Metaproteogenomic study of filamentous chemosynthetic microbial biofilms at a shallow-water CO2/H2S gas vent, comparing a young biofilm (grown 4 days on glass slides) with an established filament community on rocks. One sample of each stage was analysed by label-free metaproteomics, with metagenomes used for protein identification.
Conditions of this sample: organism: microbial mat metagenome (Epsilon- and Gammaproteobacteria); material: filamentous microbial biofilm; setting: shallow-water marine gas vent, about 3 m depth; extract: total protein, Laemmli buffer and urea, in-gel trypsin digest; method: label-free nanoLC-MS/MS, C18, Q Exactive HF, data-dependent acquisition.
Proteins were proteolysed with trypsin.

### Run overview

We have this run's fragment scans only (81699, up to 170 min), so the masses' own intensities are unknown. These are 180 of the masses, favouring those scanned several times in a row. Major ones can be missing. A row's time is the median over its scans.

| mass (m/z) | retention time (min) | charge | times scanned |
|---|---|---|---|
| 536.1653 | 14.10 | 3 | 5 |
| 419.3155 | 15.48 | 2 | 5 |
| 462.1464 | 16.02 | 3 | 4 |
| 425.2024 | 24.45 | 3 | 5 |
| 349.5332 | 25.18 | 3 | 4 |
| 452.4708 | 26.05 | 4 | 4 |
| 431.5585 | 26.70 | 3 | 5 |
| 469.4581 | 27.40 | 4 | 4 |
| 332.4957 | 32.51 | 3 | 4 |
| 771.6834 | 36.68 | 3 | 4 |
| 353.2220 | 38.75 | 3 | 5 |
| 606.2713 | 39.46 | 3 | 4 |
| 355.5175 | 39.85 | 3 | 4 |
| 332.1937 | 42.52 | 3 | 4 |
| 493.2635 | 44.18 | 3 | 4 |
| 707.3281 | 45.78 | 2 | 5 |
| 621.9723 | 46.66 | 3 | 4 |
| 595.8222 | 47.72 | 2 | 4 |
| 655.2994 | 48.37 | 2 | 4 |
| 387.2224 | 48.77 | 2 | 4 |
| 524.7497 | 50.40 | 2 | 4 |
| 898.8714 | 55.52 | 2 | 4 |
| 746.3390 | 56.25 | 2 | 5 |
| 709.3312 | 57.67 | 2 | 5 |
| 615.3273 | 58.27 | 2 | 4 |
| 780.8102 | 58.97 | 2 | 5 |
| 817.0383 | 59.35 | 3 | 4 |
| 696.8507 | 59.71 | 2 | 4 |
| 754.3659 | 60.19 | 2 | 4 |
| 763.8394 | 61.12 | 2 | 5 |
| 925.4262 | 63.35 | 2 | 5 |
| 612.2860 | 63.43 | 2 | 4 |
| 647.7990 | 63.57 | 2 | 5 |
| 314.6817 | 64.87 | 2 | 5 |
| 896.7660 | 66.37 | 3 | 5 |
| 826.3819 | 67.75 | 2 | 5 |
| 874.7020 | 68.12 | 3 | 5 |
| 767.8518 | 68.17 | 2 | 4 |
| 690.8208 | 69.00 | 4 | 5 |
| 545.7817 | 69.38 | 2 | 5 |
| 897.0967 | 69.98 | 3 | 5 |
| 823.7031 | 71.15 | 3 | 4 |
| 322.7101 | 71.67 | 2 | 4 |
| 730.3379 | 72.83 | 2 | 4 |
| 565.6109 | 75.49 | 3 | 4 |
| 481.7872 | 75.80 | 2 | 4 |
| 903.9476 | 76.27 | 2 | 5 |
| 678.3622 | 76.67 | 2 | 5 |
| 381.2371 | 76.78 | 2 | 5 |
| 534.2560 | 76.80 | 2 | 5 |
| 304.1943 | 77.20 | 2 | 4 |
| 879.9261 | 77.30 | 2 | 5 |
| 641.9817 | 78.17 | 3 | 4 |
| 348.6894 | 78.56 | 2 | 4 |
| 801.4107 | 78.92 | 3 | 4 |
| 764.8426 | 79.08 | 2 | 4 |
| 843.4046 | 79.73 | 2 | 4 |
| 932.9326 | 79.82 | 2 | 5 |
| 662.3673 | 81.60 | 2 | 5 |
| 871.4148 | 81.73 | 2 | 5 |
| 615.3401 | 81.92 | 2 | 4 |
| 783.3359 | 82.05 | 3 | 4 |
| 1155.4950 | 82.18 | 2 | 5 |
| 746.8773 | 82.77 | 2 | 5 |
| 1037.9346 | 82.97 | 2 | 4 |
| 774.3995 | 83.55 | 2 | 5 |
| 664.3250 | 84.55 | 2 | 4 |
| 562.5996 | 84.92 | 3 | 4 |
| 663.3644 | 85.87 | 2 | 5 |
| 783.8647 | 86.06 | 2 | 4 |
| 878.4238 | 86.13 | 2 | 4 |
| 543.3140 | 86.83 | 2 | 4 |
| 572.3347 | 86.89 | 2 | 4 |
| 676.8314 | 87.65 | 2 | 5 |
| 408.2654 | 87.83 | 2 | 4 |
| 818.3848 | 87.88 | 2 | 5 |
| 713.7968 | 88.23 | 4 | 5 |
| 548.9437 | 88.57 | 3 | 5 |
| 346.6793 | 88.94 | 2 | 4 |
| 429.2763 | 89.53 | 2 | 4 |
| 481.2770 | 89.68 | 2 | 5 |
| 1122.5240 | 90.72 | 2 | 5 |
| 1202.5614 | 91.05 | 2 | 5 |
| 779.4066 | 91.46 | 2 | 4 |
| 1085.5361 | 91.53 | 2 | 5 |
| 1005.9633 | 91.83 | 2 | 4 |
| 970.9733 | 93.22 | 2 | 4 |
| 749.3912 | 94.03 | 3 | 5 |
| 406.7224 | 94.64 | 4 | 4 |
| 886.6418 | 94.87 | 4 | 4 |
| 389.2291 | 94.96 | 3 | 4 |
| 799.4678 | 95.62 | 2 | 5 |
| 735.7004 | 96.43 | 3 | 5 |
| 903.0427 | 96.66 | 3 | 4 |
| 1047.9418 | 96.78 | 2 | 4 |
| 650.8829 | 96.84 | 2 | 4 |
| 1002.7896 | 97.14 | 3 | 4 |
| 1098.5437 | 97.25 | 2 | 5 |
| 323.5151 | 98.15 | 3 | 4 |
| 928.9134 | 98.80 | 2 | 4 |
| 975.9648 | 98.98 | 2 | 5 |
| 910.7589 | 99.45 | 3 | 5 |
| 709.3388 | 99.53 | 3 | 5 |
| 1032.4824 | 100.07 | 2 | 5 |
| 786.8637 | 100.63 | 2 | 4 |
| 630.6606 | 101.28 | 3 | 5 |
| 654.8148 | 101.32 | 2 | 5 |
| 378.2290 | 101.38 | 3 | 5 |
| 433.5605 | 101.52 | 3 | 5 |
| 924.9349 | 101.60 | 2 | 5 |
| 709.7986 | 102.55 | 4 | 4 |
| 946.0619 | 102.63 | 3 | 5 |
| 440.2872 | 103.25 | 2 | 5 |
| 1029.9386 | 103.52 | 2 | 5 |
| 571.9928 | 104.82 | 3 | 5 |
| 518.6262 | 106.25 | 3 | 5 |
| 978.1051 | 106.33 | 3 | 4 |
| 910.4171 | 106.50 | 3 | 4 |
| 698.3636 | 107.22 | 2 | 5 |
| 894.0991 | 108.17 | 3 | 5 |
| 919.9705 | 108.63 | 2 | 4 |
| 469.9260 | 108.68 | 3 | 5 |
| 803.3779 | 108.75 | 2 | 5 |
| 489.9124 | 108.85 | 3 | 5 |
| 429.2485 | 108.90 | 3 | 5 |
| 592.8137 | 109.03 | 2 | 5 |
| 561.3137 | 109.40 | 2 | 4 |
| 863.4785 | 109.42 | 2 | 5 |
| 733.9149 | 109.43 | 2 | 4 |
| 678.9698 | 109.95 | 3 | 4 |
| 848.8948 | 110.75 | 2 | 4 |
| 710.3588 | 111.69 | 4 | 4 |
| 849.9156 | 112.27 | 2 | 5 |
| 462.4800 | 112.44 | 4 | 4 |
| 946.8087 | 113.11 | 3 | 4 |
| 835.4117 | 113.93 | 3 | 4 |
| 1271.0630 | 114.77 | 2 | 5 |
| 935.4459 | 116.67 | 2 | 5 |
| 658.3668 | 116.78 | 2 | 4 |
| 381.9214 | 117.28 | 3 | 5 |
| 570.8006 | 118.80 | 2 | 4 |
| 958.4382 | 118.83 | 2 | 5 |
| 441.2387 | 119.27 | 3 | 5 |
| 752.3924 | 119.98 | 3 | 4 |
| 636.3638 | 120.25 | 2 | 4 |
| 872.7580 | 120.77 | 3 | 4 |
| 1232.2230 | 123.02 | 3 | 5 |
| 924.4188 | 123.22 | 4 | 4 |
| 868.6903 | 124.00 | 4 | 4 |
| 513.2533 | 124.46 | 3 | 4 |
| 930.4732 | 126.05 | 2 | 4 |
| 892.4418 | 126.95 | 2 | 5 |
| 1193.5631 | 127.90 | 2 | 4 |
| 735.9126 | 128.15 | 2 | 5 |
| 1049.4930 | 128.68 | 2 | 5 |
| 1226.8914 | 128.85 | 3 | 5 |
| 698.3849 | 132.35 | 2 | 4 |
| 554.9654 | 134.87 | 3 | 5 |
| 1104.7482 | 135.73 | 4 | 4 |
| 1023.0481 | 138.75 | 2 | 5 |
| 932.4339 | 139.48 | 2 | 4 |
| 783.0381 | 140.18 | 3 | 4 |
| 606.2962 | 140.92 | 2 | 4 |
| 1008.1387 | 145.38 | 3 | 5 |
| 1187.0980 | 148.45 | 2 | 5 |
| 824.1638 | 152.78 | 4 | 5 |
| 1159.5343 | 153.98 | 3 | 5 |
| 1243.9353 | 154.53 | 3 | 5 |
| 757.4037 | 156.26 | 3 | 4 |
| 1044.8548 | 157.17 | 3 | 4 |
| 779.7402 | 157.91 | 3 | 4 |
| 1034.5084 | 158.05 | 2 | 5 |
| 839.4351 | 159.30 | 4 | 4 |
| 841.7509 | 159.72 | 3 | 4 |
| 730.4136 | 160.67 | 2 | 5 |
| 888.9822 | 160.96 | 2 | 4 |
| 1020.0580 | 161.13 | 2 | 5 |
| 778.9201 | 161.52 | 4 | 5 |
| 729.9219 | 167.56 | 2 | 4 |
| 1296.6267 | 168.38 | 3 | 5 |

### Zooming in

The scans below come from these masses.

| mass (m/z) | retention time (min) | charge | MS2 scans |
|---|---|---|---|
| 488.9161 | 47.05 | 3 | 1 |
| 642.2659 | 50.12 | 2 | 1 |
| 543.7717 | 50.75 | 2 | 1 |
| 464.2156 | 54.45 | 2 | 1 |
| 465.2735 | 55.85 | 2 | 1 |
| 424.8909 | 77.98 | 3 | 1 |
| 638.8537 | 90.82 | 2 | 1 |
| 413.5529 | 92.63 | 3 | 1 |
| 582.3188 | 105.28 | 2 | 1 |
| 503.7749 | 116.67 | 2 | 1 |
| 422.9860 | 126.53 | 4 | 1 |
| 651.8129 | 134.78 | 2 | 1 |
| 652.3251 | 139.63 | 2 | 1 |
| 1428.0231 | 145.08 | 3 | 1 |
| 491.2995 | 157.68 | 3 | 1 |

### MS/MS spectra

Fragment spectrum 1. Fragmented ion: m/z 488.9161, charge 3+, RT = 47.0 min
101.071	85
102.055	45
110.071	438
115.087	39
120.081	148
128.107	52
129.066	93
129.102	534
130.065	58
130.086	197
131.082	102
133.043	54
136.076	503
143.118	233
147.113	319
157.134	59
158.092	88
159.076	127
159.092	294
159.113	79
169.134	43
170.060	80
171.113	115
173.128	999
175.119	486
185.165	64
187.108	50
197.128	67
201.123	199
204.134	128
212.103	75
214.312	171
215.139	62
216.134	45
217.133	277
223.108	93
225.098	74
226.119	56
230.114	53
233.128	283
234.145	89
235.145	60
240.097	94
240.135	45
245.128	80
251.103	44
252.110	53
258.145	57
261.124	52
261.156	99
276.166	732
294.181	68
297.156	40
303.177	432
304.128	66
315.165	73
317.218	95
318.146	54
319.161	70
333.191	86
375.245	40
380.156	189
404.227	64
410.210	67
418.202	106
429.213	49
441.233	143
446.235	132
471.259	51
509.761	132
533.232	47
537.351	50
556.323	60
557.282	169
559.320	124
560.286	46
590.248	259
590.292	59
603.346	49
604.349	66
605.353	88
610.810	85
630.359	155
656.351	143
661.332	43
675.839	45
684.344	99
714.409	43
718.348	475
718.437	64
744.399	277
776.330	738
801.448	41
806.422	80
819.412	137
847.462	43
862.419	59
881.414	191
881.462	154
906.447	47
Explained peaks: [(175.119, "y1"), (110.071, "immonium H"), (744.399, "y7"), (217.133, "a2"), (630.359, "y6"), (881.462, "y8"), (120.081, "immonium F"), (441.233, "y8++"), (446.235, "y4"), (509.761, "y9++"), (559.320, "y5"), (684.344, "y12++"), (158.092, "y1-NH3"), (610.810, "y11++"), (245.128, "b2"), (429.213, "b4-H2O"), (560.286, "y10++")]
Leading candidate: PFTTHHNALGVDR (very strong, 99%)

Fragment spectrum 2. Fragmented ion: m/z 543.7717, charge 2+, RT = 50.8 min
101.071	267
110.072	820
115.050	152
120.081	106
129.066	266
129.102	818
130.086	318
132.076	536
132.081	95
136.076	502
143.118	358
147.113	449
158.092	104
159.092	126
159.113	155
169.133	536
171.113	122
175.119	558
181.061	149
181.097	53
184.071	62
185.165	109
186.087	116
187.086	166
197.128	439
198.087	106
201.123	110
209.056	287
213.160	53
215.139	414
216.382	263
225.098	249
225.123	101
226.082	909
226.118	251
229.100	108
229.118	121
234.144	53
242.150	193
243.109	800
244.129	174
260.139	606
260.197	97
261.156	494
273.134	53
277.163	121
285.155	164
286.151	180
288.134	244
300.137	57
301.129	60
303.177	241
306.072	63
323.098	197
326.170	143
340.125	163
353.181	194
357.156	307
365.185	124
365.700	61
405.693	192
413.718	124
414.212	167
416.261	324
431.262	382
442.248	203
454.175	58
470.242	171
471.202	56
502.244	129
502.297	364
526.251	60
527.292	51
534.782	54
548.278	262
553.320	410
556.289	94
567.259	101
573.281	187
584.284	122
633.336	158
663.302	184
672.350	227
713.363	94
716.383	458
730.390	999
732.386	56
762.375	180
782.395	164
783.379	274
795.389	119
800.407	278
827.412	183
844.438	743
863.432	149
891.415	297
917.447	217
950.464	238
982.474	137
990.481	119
Explained peaks: [(730.390, "y7"), (226.082, "b2-NH3"), (129.102, "y1-H2O"), (243.109, "b2"), (844.438, "y8"), (261.156, "y2"), (147.113, "y1"), (431.262, "y4"), (502.297, "y5"), (130.086, "y1-NH3"), (357.156, "b3"), (101.071, "immonium Q"), (225.098, "b2-H2O"), (242.150, "int. AGI"), (827.412, "y8-NH3"), (244.129, "y2-NH3"), (470.242, "int. PMAGI"), (414.212, "y8-NH3++"), (285.155, "int. GIN"), (340.125, "b3-NH3"), (633.336, "y6"), (584.284, "int. PMAGIN"), (713.363, "y7-NH3"), (365.700, "y7++"), (300.137, "int. PMA"), (471.202, "int. QNPM")]
Leading candidate: NQNPMAGINK (very strong, 99%)

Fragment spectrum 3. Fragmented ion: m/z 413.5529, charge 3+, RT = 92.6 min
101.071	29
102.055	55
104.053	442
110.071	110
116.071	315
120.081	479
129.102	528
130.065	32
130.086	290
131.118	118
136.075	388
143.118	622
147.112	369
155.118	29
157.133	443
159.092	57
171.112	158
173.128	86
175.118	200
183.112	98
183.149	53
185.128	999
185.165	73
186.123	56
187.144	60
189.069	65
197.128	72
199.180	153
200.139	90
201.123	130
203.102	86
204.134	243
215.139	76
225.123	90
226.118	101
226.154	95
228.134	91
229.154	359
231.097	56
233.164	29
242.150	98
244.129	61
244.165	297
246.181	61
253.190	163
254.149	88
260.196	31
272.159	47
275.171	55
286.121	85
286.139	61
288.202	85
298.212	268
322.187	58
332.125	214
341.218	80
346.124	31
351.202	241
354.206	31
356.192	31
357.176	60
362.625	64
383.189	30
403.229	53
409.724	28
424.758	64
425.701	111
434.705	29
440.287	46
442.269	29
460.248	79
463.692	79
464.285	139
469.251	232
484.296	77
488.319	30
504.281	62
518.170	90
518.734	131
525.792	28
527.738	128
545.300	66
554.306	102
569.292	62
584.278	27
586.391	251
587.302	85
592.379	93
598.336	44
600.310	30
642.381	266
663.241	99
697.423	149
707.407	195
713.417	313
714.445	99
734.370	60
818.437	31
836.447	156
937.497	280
Explained peaks: [(129.102, "y1-H2O"), (120.081, "immonium F"), (104.053, "immonium M"), (147.112, "y1"), (130.086, "y1-NH3"), (937.497, "y8"), (204.134, "y2"), (351.202, "y3"), (469.251, "y8++"), (707.407, "y6"), (836.447, "y7"), (464.285, "y4"), (554.306, "y10++"), (592.379, "y5"), (254.149, "int. GLT-H2O"), (460.248, "y8-H2O++"), (545.300, "y10-H2O++"), (189.069, "b2"), (504.281, "int. DKLF"), (186.123, "y2-H2O"), (102.055, "immonium E"), (272.159, "int. GLT"), (346.124, "int. TED"), (354.206, "y6++"), (818.437, "y7-H2O"), (409.724, "y7-H2O++"), (525.792, "y9++")]
Leading candidate: MGLTEDKLFGK (very strong, 99%)

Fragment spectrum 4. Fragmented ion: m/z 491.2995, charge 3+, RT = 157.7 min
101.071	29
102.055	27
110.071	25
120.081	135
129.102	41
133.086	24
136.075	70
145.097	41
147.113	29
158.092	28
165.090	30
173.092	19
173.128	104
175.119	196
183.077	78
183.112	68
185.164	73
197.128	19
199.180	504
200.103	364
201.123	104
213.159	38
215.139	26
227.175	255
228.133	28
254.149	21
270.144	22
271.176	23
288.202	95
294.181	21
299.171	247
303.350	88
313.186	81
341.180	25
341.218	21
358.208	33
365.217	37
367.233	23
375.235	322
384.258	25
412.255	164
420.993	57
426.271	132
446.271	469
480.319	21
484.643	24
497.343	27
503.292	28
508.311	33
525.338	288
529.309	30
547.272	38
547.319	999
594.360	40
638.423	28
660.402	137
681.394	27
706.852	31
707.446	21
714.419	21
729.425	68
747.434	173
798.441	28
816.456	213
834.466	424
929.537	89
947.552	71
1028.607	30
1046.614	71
Explained peaks: [(547.319, "y5"), (199.180, "a2"), (446.271, "y4"), (834.466, "y8"), (200.103, "int. AQ"), (375.235, "y3"), (525.338, "b5"), (227.175, "b2"), (299.171, "int. AQV"), (816.456, "y8-H2O"), (175.119, "y1"), (747.434, "y7"), (412.255, "int. IAQV"), (660.402, "y6"), (426.271, "b4"), (173.128, "int. IS-CO"), (201.123, "int. IS"), (288.202, "y2"), (929.537, "y9-H2O"), (313.186, "int. IAQ"), (185.164, "int. VI-CO"), (1046.614, "y10"), (947.552, "y9"), (183.112, "int. IS-H2O"), (729.425, "y7-H2O"), (145.097, "int. TA-CO"), (213.159, "int. VI"), (365.217, "y7-H2O++"), (508.311, "b5-NH3"), (358.208, "y3-NH3"), (1028.607, "y10-H2O"), (529.309, "y5-H2O"), (101.071, "immonium Q"), (228.133, "int. QV"), (158.092, "y1-NH3"), (638.423, "b6"), (497.343, "a5"), (215.139, "int. IT"), (271.176, "y2-NH3"), (707.446, "b7-H2O"), (341.218, "int. QVI"), (173.092, "int. TA"), (197.128, "int. IT-H2O")]
Leading candidate: LIAQVISSITASLR (very strong, 99%)

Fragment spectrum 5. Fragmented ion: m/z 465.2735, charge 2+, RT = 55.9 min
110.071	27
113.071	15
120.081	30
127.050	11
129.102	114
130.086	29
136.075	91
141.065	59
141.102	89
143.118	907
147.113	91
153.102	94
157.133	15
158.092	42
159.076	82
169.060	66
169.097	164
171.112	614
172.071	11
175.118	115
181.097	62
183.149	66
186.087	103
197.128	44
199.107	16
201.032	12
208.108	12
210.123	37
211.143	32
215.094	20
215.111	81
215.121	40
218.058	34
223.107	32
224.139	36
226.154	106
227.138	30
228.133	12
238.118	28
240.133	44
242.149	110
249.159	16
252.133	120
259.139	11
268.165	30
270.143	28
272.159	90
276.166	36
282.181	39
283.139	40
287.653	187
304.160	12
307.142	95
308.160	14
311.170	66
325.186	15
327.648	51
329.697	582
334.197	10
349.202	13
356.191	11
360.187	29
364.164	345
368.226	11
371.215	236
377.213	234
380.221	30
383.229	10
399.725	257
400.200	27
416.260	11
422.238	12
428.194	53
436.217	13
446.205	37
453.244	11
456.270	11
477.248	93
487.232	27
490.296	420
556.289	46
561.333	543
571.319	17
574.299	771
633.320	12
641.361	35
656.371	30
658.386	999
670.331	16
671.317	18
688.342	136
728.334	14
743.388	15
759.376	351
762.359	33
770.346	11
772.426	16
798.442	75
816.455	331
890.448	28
Explained peaks: [(658.386, "y6"), (143.118, "a2"), (171.112, "b2"), (329.697, "y6++"), (561.333, "y5"), (490.296, "y4"), (816.455, "y8"), (399.725, "y8-H2O++"), (371.215, "y7-H2O++"), (377.213, "y3"), (169.097, "int. PA"), (252.133, "int. TPA-H2O"), (175.118, "y1"), (153.102, "b2-H2O"), (272.159, "b3"), (141.102, "int. PA-CO"), (159.076, "int. GT"), (798.442, "y8-H2O"), (181.097, "int. TP-H2O"), (141.065, "int. GT-H2O"), (158.092, "y1-NH3"), (282.181, "int. PAI"), (276.166, "y2"), (641.361, "y6-NH3"), (380.221, "y7++"), (360.187, "y3-NH3"), (270.143, "int. TPA"), (199.107, "int. TP"), (422.238, "b5-H2O"), (456.270, "parent-H2O++"), (259.139, "y2-NH3"), (383.229, "int. TPAI")]
Leading candidate: IGTPAITTR (very strong, 98%)

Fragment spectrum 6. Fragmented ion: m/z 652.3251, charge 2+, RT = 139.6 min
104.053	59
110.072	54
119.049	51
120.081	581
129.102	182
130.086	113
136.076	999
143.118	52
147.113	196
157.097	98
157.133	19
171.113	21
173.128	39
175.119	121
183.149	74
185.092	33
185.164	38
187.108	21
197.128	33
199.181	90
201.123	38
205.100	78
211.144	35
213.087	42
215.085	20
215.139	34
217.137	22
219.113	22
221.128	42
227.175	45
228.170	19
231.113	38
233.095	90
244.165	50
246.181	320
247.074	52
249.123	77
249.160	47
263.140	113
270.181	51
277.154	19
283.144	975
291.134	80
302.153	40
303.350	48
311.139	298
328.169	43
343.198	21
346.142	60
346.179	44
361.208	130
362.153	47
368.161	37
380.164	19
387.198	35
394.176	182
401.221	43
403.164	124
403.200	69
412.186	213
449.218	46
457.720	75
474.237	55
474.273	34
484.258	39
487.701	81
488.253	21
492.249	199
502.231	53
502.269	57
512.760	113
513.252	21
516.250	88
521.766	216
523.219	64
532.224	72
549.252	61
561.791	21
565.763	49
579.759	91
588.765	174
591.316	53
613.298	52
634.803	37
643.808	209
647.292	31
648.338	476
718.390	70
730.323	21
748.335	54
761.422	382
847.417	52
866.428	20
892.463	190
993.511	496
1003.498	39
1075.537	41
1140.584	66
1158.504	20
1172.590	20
Explained peaks: [(136.076, "immonium Y"), (283.144, "a2"), (120.081, "immonium F"), (993.511, "y9"), (648.338, "y6"), (761.422, "y7"), (246.181, "y2"), (311.139, "b2"), (412.186, "b3"), (643.808, "parent-NH3++"), (492.249, "y4"), (147.113, "y1"), (892.463, "y8"), (129.102, "y1-H2O"), (394.176, "b3-H2O"), (361.208, "y3"), (403.164, "int. GVMD"), (130.086, "y1-NH3"), (157.097, "int. GV"), (233.095, "int. TM"), (205.100, "int. TM-CO"), (249.123, "int. FT"), (403.200, "int. TMLG"), (1140.584, "y10"), (346.142, "int. VMD"), (104.053, "immonium M"), (474.237, "y4-H2O"), (591.316, "y5"), (247.074, "int. MD"), (143.118, "int. LG-CO"), (270.181, "int. LGV"), (362.153, "int. FTM-H2O"), (346.179, "int. TML"), (328.169, "int. TML-H2O"), (401.221, "int. MLGV"), (221.128, "int. FT-CO"), (302.153, "int. MLG"), (231.113, "int. FT-H2O"), (171.113, "int. LG"), (343.198, "y3-H2O"), (488.253, "y9-H2O++"), (561.791, "y10-H2O++"), (215.085, "int. TM-H2O"), (228.170, "y2-H2O"), (380.164, "int. FTM")]
Leading candidate: YFTMLGVMDVK (very strong, 99%)

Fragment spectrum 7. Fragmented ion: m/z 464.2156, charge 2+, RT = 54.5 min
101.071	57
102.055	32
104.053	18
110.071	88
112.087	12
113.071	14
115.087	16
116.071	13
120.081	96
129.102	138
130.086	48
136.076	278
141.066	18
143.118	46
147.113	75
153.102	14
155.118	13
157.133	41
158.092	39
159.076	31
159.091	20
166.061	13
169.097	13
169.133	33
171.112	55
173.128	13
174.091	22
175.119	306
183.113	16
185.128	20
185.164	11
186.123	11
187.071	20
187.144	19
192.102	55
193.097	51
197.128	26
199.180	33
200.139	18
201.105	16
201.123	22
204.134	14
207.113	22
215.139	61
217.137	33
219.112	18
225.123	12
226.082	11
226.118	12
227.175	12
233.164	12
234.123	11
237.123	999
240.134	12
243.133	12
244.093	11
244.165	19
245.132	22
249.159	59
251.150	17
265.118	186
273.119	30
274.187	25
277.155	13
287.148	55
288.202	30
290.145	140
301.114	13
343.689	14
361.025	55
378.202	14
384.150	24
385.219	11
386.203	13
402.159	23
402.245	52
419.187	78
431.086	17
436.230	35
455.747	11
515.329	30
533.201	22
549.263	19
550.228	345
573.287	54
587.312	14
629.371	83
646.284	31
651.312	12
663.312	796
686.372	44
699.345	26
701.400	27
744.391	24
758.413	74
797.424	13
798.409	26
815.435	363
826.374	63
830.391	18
Explained peaks: [(237.123, "a2"), (663.312, "y5"), (550.228, "y4"), (175.119, "y1"), (136.076, "immonium Y"), (265.118, "b2"), (290.145, "y2"), (826.374, "y6"), (215.139, "int. LE-CO"), (249.159, "int. YL-CO"), (158.092, "y1-NH3"), (102.055, "immonium E"), (646.284, "y5-NH3"), (273.119, "y2-NH3"), (533.201, "y4-NH3"), (104.053, "immonium M"), (378.202, "b3"), (277.155, "int. YL"), (243.133, "int. LE"), (112.087, "immonium R-NH3"), (225.123, "int. LE-H2O")]
Leading candidate: TYLEMDR (moderate, 65%); alternatively TYLMEDR (very weak, 5%)
The order of two neighbouring residues is in doubt.

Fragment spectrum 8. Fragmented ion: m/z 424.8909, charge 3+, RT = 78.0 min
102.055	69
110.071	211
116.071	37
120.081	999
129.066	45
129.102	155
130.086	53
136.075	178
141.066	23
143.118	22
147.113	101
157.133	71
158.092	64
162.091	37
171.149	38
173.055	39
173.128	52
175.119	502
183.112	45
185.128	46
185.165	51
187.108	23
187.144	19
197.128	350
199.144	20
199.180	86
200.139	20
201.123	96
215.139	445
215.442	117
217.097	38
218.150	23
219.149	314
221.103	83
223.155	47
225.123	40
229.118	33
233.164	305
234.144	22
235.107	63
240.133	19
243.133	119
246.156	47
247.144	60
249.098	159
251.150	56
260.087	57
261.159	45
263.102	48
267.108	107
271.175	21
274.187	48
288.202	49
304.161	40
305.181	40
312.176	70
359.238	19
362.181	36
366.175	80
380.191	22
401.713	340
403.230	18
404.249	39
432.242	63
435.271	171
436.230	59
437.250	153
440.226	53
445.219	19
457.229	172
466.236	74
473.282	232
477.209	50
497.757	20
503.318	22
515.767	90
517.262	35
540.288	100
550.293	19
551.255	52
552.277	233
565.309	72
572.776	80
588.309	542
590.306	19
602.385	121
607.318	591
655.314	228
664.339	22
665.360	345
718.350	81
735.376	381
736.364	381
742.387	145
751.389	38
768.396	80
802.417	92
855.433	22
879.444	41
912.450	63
Explained peaks: [(175.119, "y1"), (215.139, "a2"), (665.360, "y5"), (401.713, "y6++"), (552.277, "y4"), (110.071, "immonium H"), (136.075, "immonium Y"), (457.229, "y7-H2O++"), (437.250, "y3"), (243.133, "b2"), (802.417, "y6"), (515.767, "y8++"), (366.175, "int. VEH"), (466.236, "y7++"), (102.055, "a1"), (158.092, "y1-NH3"), (274.187, "y2"), (225.123, "b2-H2O"), (362.181, "int. EHL-H2O"), (380.191, "int. EHL")]
Leading candidate: ELVEHLDYVR (moderate, 75%); alternatively EIVEHLDYVR (very weak, 25%)
I/L variants: identical fragment masses.

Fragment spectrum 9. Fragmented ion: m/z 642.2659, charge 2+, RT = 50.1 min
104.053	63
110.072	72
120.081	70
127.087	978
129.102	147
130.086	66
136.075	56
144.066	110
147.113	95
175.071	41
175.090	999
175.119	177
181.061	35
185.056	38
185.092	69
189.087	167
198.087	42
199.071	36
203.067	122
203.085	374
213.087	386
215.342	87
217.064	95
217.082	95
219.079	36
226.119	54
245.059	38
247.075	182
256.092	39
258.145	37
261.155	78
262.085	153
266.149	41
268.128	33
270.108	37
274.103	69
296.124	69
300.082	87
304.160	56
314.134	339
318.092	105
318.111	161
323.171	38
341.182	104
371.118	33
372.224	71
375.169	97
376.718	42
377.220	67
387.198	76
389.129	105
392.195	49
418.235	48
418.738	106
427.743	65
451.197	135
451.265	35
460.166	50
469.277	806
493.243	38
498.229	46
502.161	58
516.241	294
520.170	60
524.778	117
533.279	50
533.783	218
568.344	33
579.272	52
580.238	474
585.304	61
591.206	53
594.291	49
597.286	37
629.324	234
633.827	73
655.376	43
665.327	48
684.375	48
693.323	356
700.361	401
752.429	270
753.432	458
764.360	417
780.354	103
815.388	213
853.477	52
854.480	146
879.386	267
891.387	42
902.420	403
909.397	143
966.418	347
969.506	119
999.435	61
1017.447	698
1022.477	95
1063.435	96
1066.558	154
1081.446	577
Explained peaks: [(175.090, "a2"), (1017.447, "y9-CH4SO"), (1081.446, "y9"), (580.238, "y4"), (764.360, "y6"), (902.420, "y8-CH4SO"), (700.361, "y6-CH4SO"), (203.085, "b2"), (693.323, "y5"), (966.418, "y8"), (516.241, "y4-CH4SO"), (879.386, "y7"), (629.324, "y5-CH4SO"), (815.388, "y7-CH4SO"), (175.119, "y1"), (318.111, "b3"), (451.197, "y3"), (318.092, "int. DSD"), (389.129, "int. DSDA"), (1063.435, "y9-H2O"), (300.082, "int. DSD-H2O"), (387.198, "y3-CH4SO"), (274.103, "int. SDA"), (104.053, "immonium M"), (520.170, "b5"), (502.161, "b5-H2O"), (304.160, "y2"), (591.206, "b6"), (256.092, "int. SDA-H2O")]
Leading candidate: AMDSDAIEM(ox)ER (very strong, 99%)
Likely also present: DTPDTPSVPPQK [z=2] - y1 147.113, b2 217.082, b3 314.134, y3 372.224, y4 469.277, y5 568.344, y6 655.376, y7 752.429, y8 853.477

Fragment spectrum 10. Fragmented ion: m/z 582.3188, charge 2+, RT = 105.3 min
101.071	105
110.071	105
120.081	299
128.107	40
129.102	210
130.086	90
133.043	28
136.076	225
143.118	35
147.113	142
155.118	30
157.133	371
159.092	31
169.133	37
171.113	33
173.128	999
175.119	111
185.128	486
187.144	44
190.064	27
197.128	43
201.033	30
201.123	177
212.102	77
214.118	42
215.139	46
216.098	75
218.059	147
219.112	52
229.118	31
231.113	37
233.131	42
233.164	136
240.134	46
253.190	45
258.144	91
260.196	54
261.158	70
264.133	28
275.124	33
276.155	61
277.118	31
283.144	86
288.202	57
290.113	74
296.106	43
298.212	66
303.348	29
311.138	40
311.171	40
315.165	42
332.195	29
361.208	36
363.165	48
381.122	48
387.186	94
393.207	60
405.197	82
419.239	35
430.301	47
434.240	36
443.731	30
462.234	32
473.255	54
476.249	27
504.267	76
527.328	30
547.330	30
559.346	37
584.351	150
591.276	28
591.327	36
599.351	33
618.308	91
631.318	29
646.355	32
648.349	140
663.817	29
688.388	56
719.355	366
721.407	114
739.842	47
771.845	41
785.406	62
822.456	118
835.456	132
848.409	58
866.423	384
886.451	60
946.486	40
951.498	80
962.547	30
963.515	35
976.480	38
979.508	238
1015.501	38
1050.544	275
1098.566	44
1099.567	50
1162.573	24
Explained peaks: [(185.128, "b2"), (866.423, "y7"), (157.133, "a2"), (719.355, "y6"), (120.081, "immonium F"), (1050.544, "y9"), (979.508, "y8"), (129.102, "y1-H2O"), (147.113, "y1"), (387.186, "y3-H2O"), (618.308, "y5"), (258.144, "y2-H2O"), (130.086, "y1-NH3"), (405.197, "y3"), (504.267, "y4"), (298.212, "b3"), (276.155, "y2"), (848.409, "y7-H2O"), (363.165, "int. FTN"), (315.165, "int. TNV"), (462.234, "int. FTNV"), (332.195, "int. ALF"), (476.249, "int. LFTN")]
Leading candidate: IALFTNVEEK (very strong, 99%)
Likely also present: SLGC(cam)YFETHGGVM(ox)IR [z=3] - y1 175.119, b2 201.123, y2 288.202, y5 591.327, y6 648.349, y7 785.406, y8 886.451, y9 1015.501

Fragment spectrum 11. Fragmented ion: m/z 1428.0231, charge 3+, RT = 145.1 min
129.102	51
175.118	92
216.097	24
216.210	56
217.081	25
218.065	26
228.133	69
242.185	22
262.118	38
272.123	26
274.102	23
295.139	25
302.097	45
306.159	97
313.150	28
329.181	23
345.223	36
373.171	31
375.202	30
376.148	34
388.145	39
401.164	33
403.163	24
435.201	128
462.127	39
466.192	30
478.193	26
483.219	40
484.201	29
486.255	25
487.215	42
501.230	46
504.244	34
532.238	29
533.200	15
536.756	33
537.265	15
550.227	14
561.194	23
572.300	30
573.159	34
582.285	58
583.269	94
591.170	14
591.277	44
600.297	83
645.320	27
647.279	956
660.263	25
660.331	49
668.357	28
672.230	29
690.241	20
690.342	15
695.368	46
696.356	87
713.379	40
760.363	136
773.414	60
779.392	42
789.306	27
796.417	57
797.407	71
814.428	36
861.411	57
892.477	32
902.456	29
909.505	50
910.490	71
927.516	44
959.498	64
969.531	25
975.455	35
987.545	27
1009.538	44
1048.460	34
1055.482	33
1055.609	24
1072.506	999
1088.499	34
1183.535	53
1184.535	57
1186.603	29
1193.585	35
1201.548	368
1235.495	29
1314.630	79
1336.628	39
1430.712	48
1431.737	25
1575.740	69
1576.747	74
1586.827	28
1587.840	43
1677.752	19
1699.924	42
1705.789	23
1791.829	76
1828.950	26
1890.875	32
Explained peaks: [(1072.506, "y9"), (647.279, "y5"), (1201.548, "y10"), (760.363, "y6"), (435.201, "y3"), (306.159, "y2"), (583.269, "b6-NH3"), (175.118, "y1"), (696.356, "b7-NH3"), (600.297, "b6"), (1314.630, "y11"), (910.490, "b9-NH3"), (797.407, "b8-NH3"), (228.133, "b2"), (582.285, "b6-H2O"), (861.411, "y7"), (796.417, "b8-H2O"), (1184.535, "y10-H2O 13C"), (1183.535, "y10-H2O"), (909.505, "b9-H2O"), (695.368, "b7-H2O"), (501.230, "b5"), (927.516, "b9"), (483.219, "b5-H2O"), (713.379, "b7"), (388.145, "int. NTGD"), (814.428, "b8"), (1193.585, "b22-H2O++"), (975.455, "y8"), (1055.482, "y9-NH3"), (536.756, "y9++"), (373.171, "int. TGDV"), (572.300, "a6"), (484.201, "b5-NH3"), (313.150, "int. PNT"), (272.123, "int. GDV"), (217.081, "int. SE"), (295.139, "int. PNT-H2O"), (1055.609, "b10"), (216.097, "int. NT"), (403.163, "int. IEC(cam)"), (329.181, "b3"), (274.102, "int. TGD"), (242.185, "int. LK"), (533.200, "y4-NH3"), (550.227, "y4")]
Leading candidate: LNTGDVITLKP(ox)YDGVIEC(cam)NGEVVSEFTIEPNTLPDEMR via the M+1 peak (very strong, 99%)

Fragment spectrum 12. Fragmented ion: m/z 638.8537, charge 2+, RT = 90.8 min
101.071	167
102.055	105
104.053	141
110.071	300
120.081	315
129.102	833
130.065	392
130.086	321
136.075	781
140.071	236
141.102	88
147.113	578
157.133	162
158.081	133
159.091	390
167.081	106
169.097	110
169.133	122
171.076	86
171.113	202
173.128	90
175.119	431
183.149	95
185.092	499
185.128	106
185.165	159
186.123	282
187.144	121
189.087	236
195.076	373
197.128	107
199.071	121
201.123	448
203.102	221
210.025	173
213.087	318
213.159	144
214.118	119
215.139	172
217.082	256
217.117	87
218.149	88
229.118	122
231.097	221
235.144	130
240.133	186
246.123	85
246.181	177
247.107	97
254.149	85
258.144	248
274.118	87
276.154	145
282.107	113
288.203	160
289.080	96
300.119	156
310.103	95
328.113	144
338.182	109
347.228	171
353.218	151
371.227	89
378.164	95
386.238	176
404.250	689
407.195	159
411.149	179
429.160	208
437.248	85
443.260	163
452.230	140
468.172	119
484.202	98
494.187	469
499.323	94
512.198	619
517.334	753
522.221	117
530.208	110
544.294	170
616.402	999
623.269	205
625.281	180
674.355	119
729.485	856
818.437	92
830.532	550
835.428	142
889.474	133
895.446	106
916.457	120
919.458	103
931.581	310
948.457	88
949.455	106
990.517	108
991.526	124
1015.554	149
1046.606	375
Explained peaks: [(616.402, "y6"), (729.485, "y7"), (129.102, "y1-H2O"), (517.334, "y5"), (404.250, "y4"), (147.113, "y1"), (830.532, "y8"), (1046.606, "y10"), (130.086, "y1-NH3"), (213.087, "b2-H2O"), (931.581, "y9"), (258.144, "int. GTV"), (203.102, "a2"), (231.097, "b2"), (429.160, "b4-H2O"), (240.133, "int. GTV-H2O"), (246.181, "y2"), (386.238, "y4-H2O"), (347.228, "y3"), (328.113, "b3-H2O"), (530.208, "b5-H2O"), (102.055, "a1"), (499.323, "y5-H2O"), (371.227, "int. VIGT")]
Leading candidate: ETDTTLVIGTVK (very strong, 99%)

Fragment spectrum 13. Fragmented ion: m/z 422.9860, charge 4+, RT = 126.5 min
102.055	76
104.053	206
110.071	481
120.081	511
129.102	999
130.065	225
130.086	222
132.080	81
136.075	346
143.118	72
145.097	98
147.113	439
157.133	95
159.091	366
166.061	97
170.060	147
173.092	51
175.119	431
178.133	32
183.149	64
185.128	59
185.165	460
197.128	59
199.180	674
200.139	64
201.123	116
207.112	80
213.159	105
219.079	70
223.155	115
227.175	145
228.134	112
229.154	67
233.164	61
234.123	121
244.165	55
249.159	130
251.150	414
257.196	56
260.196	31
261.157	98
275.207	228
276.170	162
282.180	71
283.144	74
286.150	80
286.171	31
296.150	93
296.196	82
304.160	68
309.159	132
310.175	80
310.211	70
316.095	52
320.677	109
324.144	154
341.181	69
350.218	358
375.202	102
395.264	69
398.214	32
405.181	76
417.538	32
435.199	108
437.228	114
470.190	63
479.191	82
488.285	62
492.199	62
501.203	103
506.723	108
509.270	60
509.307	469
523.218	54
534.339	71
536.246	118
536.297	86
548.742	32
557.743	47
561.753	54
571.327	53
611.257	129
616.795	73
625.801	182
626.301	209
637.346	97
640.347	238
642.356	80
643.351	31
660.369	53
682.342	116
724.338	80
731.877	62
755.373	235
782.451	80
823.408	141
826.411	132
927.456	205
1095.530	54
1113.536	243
Explained peaks: [(129.102, "y1-H2O"), (199.180, "a2"), (120.081, "immonium F"), (110.071, "immonium H"), (509.307, "y4"), (147.113, "y1"), (159.091, "immonium W"), (350.218, "int. VLH"), (1113.536, "y9"), (640.347, "y5"), (755.373, "y6"), (275.207, "y2"), (130.086, "y1-NH3"), (626.301, "y10++ 13C"), (104.053, "immonium M"), (927.456, "y8"), (625.801, "y10++"), (227.175, "b2"), (826.411, "y7"), (682.342, "y11++"), (437.228, "int. LHW"), (320.677, "y5++"), (536.297, "int. VLHW"), (616.795, "y10-H2O++"), (731.877, "y12++"), (257.196, "y2-H2O"), (1095.530, "y9-H2O"), (417.538, "y10+++")]
Leading candidate: IIVLHWTADMSFKK (very strong, 99%)

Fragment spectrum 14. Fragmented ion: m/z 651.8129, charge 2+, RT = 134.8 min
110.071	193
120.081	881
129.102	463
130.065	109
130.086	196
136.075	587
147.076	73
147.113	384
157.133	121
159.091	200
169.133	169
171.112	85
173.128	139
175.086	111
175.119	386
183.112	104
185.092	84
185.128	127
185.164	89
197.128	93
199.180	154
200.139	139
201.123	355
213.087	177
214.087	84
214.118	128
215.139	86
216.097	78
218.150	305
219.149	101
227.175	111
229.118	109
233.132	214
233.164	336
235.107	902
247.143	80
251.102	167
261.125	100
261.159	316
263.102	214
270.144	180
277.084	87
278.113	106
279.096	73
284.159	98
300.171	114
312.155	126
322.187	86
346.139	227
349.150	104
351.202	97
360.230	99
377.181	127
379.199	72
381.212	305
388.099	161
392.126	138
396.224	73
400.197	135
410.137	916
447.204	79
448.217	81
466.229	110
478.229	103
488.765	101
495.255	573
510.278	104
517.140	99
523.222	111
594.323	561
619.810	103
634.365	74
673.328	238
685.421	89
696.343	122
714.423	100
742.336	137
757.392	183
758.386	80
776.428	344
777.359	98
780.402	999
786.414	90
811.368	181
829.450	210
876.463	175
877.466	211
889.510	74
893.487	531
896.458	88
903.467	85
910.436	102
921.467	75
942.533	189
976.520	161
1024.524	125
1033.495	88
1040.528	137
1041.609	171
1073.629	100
Explained peaks: [(780.402, "y6"), (410.137, "b3"), (235.107, "a2"), (120.081, "immonium F"), (136.075, "immonium Y"), (495.255, "y4"), (594.323, "y5"), (893.487, "y7"), (129.102, "y1-H2O"), (147.113, "y1"), (201.123, "y2-NH3"), (381.212, "y3"), (218.150, "y2"), (346.139, "b3-CH4SO"), (233.132, "int. M(ox)L-CO"), (263.102, "b2"), (159.091, "immonium W"), (130.086, "y1-NH3"), (876.463, "y7-NH3"), (976.520, "y8-CH4SO"), (200.139, "y2-H2O"), (392.126, "b3-H2O"), (1040.528, "y8"), (400.197, "int. WVN"), (214.118, "int. VN"), (377.181, "int. VNY"), (300.171, "int. LW"), (523.222, "b4"), (278.113, "int. NY"), (349.150, "int. NYA"), (478.229, "y4-NH3"), (619.810, "parent-CH4SO++"), (261.125, "int. M(ox)L"), (448.217, "int. VNYA"), (447.204, "int. M(ox)LW")]
Leading candidate: DFM(ox)LWVNYAK (very strong, 99%)

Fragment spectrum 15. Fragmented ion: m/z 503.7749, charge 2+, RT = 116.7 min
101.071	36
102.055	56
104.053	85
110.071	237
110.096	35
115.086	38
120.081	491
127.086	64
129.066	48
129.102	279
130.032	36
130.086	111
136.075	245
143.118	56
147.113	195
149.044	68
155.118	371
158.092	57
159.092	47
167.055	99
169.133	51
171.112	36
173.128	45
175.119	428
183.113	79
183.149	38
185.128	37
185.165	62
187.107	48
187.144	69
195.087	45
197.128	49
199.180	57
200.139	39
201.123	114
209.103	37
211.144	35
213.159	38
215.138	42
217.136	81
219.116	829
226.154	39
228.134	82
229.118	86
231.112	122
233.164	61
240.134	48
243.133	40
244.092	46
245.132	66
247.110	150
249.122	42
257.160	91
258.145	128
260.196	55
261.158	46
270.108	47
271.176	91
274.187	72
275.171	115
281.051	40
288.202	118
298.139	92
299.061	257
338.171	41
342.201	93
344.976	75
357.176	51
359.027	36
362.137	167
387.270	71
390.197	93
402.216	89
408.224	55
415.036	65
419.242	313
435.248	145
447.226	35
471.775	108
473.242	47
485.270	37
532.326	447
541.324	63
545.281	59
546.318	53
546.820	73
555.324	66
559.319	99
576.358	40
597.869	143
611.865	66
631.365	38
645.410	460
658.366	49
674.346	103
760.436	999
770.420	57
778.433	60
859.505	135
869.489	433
Explained peaks: [(760.436, "y6"), (219.116, "a2"), (645.410, "y5"), (532.326, "y4"), (175.119, "y1"), (419.242, "y3"), (362.137, "b3"), (247.110, "b2"), (859.505, "y7"), (288.202, "y2"), (471.775, "parent-CH4SO++"), (342.201, "int. DII"), (298.139, "b3-CH4SO"), (271.176, "y2-NH3"), (402.216, "y3-NH3"), (104.053, "immonium M"), (183.113, "b2-CH4SO"), (158.092, "y1-NH3"), (473.242, "int. DIIM")]
Leading candidate: M(ox)VDIIMIR (very strong, 99%)

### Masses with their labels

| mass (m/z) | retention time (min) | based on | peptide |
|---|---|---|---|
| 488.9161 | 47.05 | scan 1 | PFTTHHNALGVDR |
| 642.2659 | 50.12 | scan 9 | AMDSDAIEM(ox)ER |
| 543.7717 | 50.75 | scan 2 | NQNPMAGINK |
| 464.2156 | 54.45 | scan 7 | TYLEMDR (uncertain) |
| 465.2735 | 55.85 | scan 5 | IGTPAITTR |
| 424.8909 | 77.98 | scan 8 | ELVEHLDYVR (I or L uncertain) |
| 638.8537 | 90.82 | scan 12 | ETDTTLVIGTVK |
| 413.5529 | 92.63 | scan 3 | MGLTEDKLFGK |
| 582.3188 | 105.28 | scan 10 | IALFTNVEEK |
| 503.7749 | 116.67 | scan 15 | M(ox)VDIIMIR |
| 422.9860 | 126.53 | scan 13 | IIVLHWTADMSFKK |
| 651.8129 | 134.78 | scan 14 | DFM(ox)LWVNYAK |
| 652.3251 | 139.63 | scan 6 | YFTMLGVMDVK |
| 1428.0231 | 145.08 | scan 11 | LNTGDVITLKP(ox)YDGVIEC(cam)NGEVVSEFTIEPNTLPDEMR via the M+1 peak |
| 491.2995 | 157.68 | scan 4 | LIAQVISSITASLR |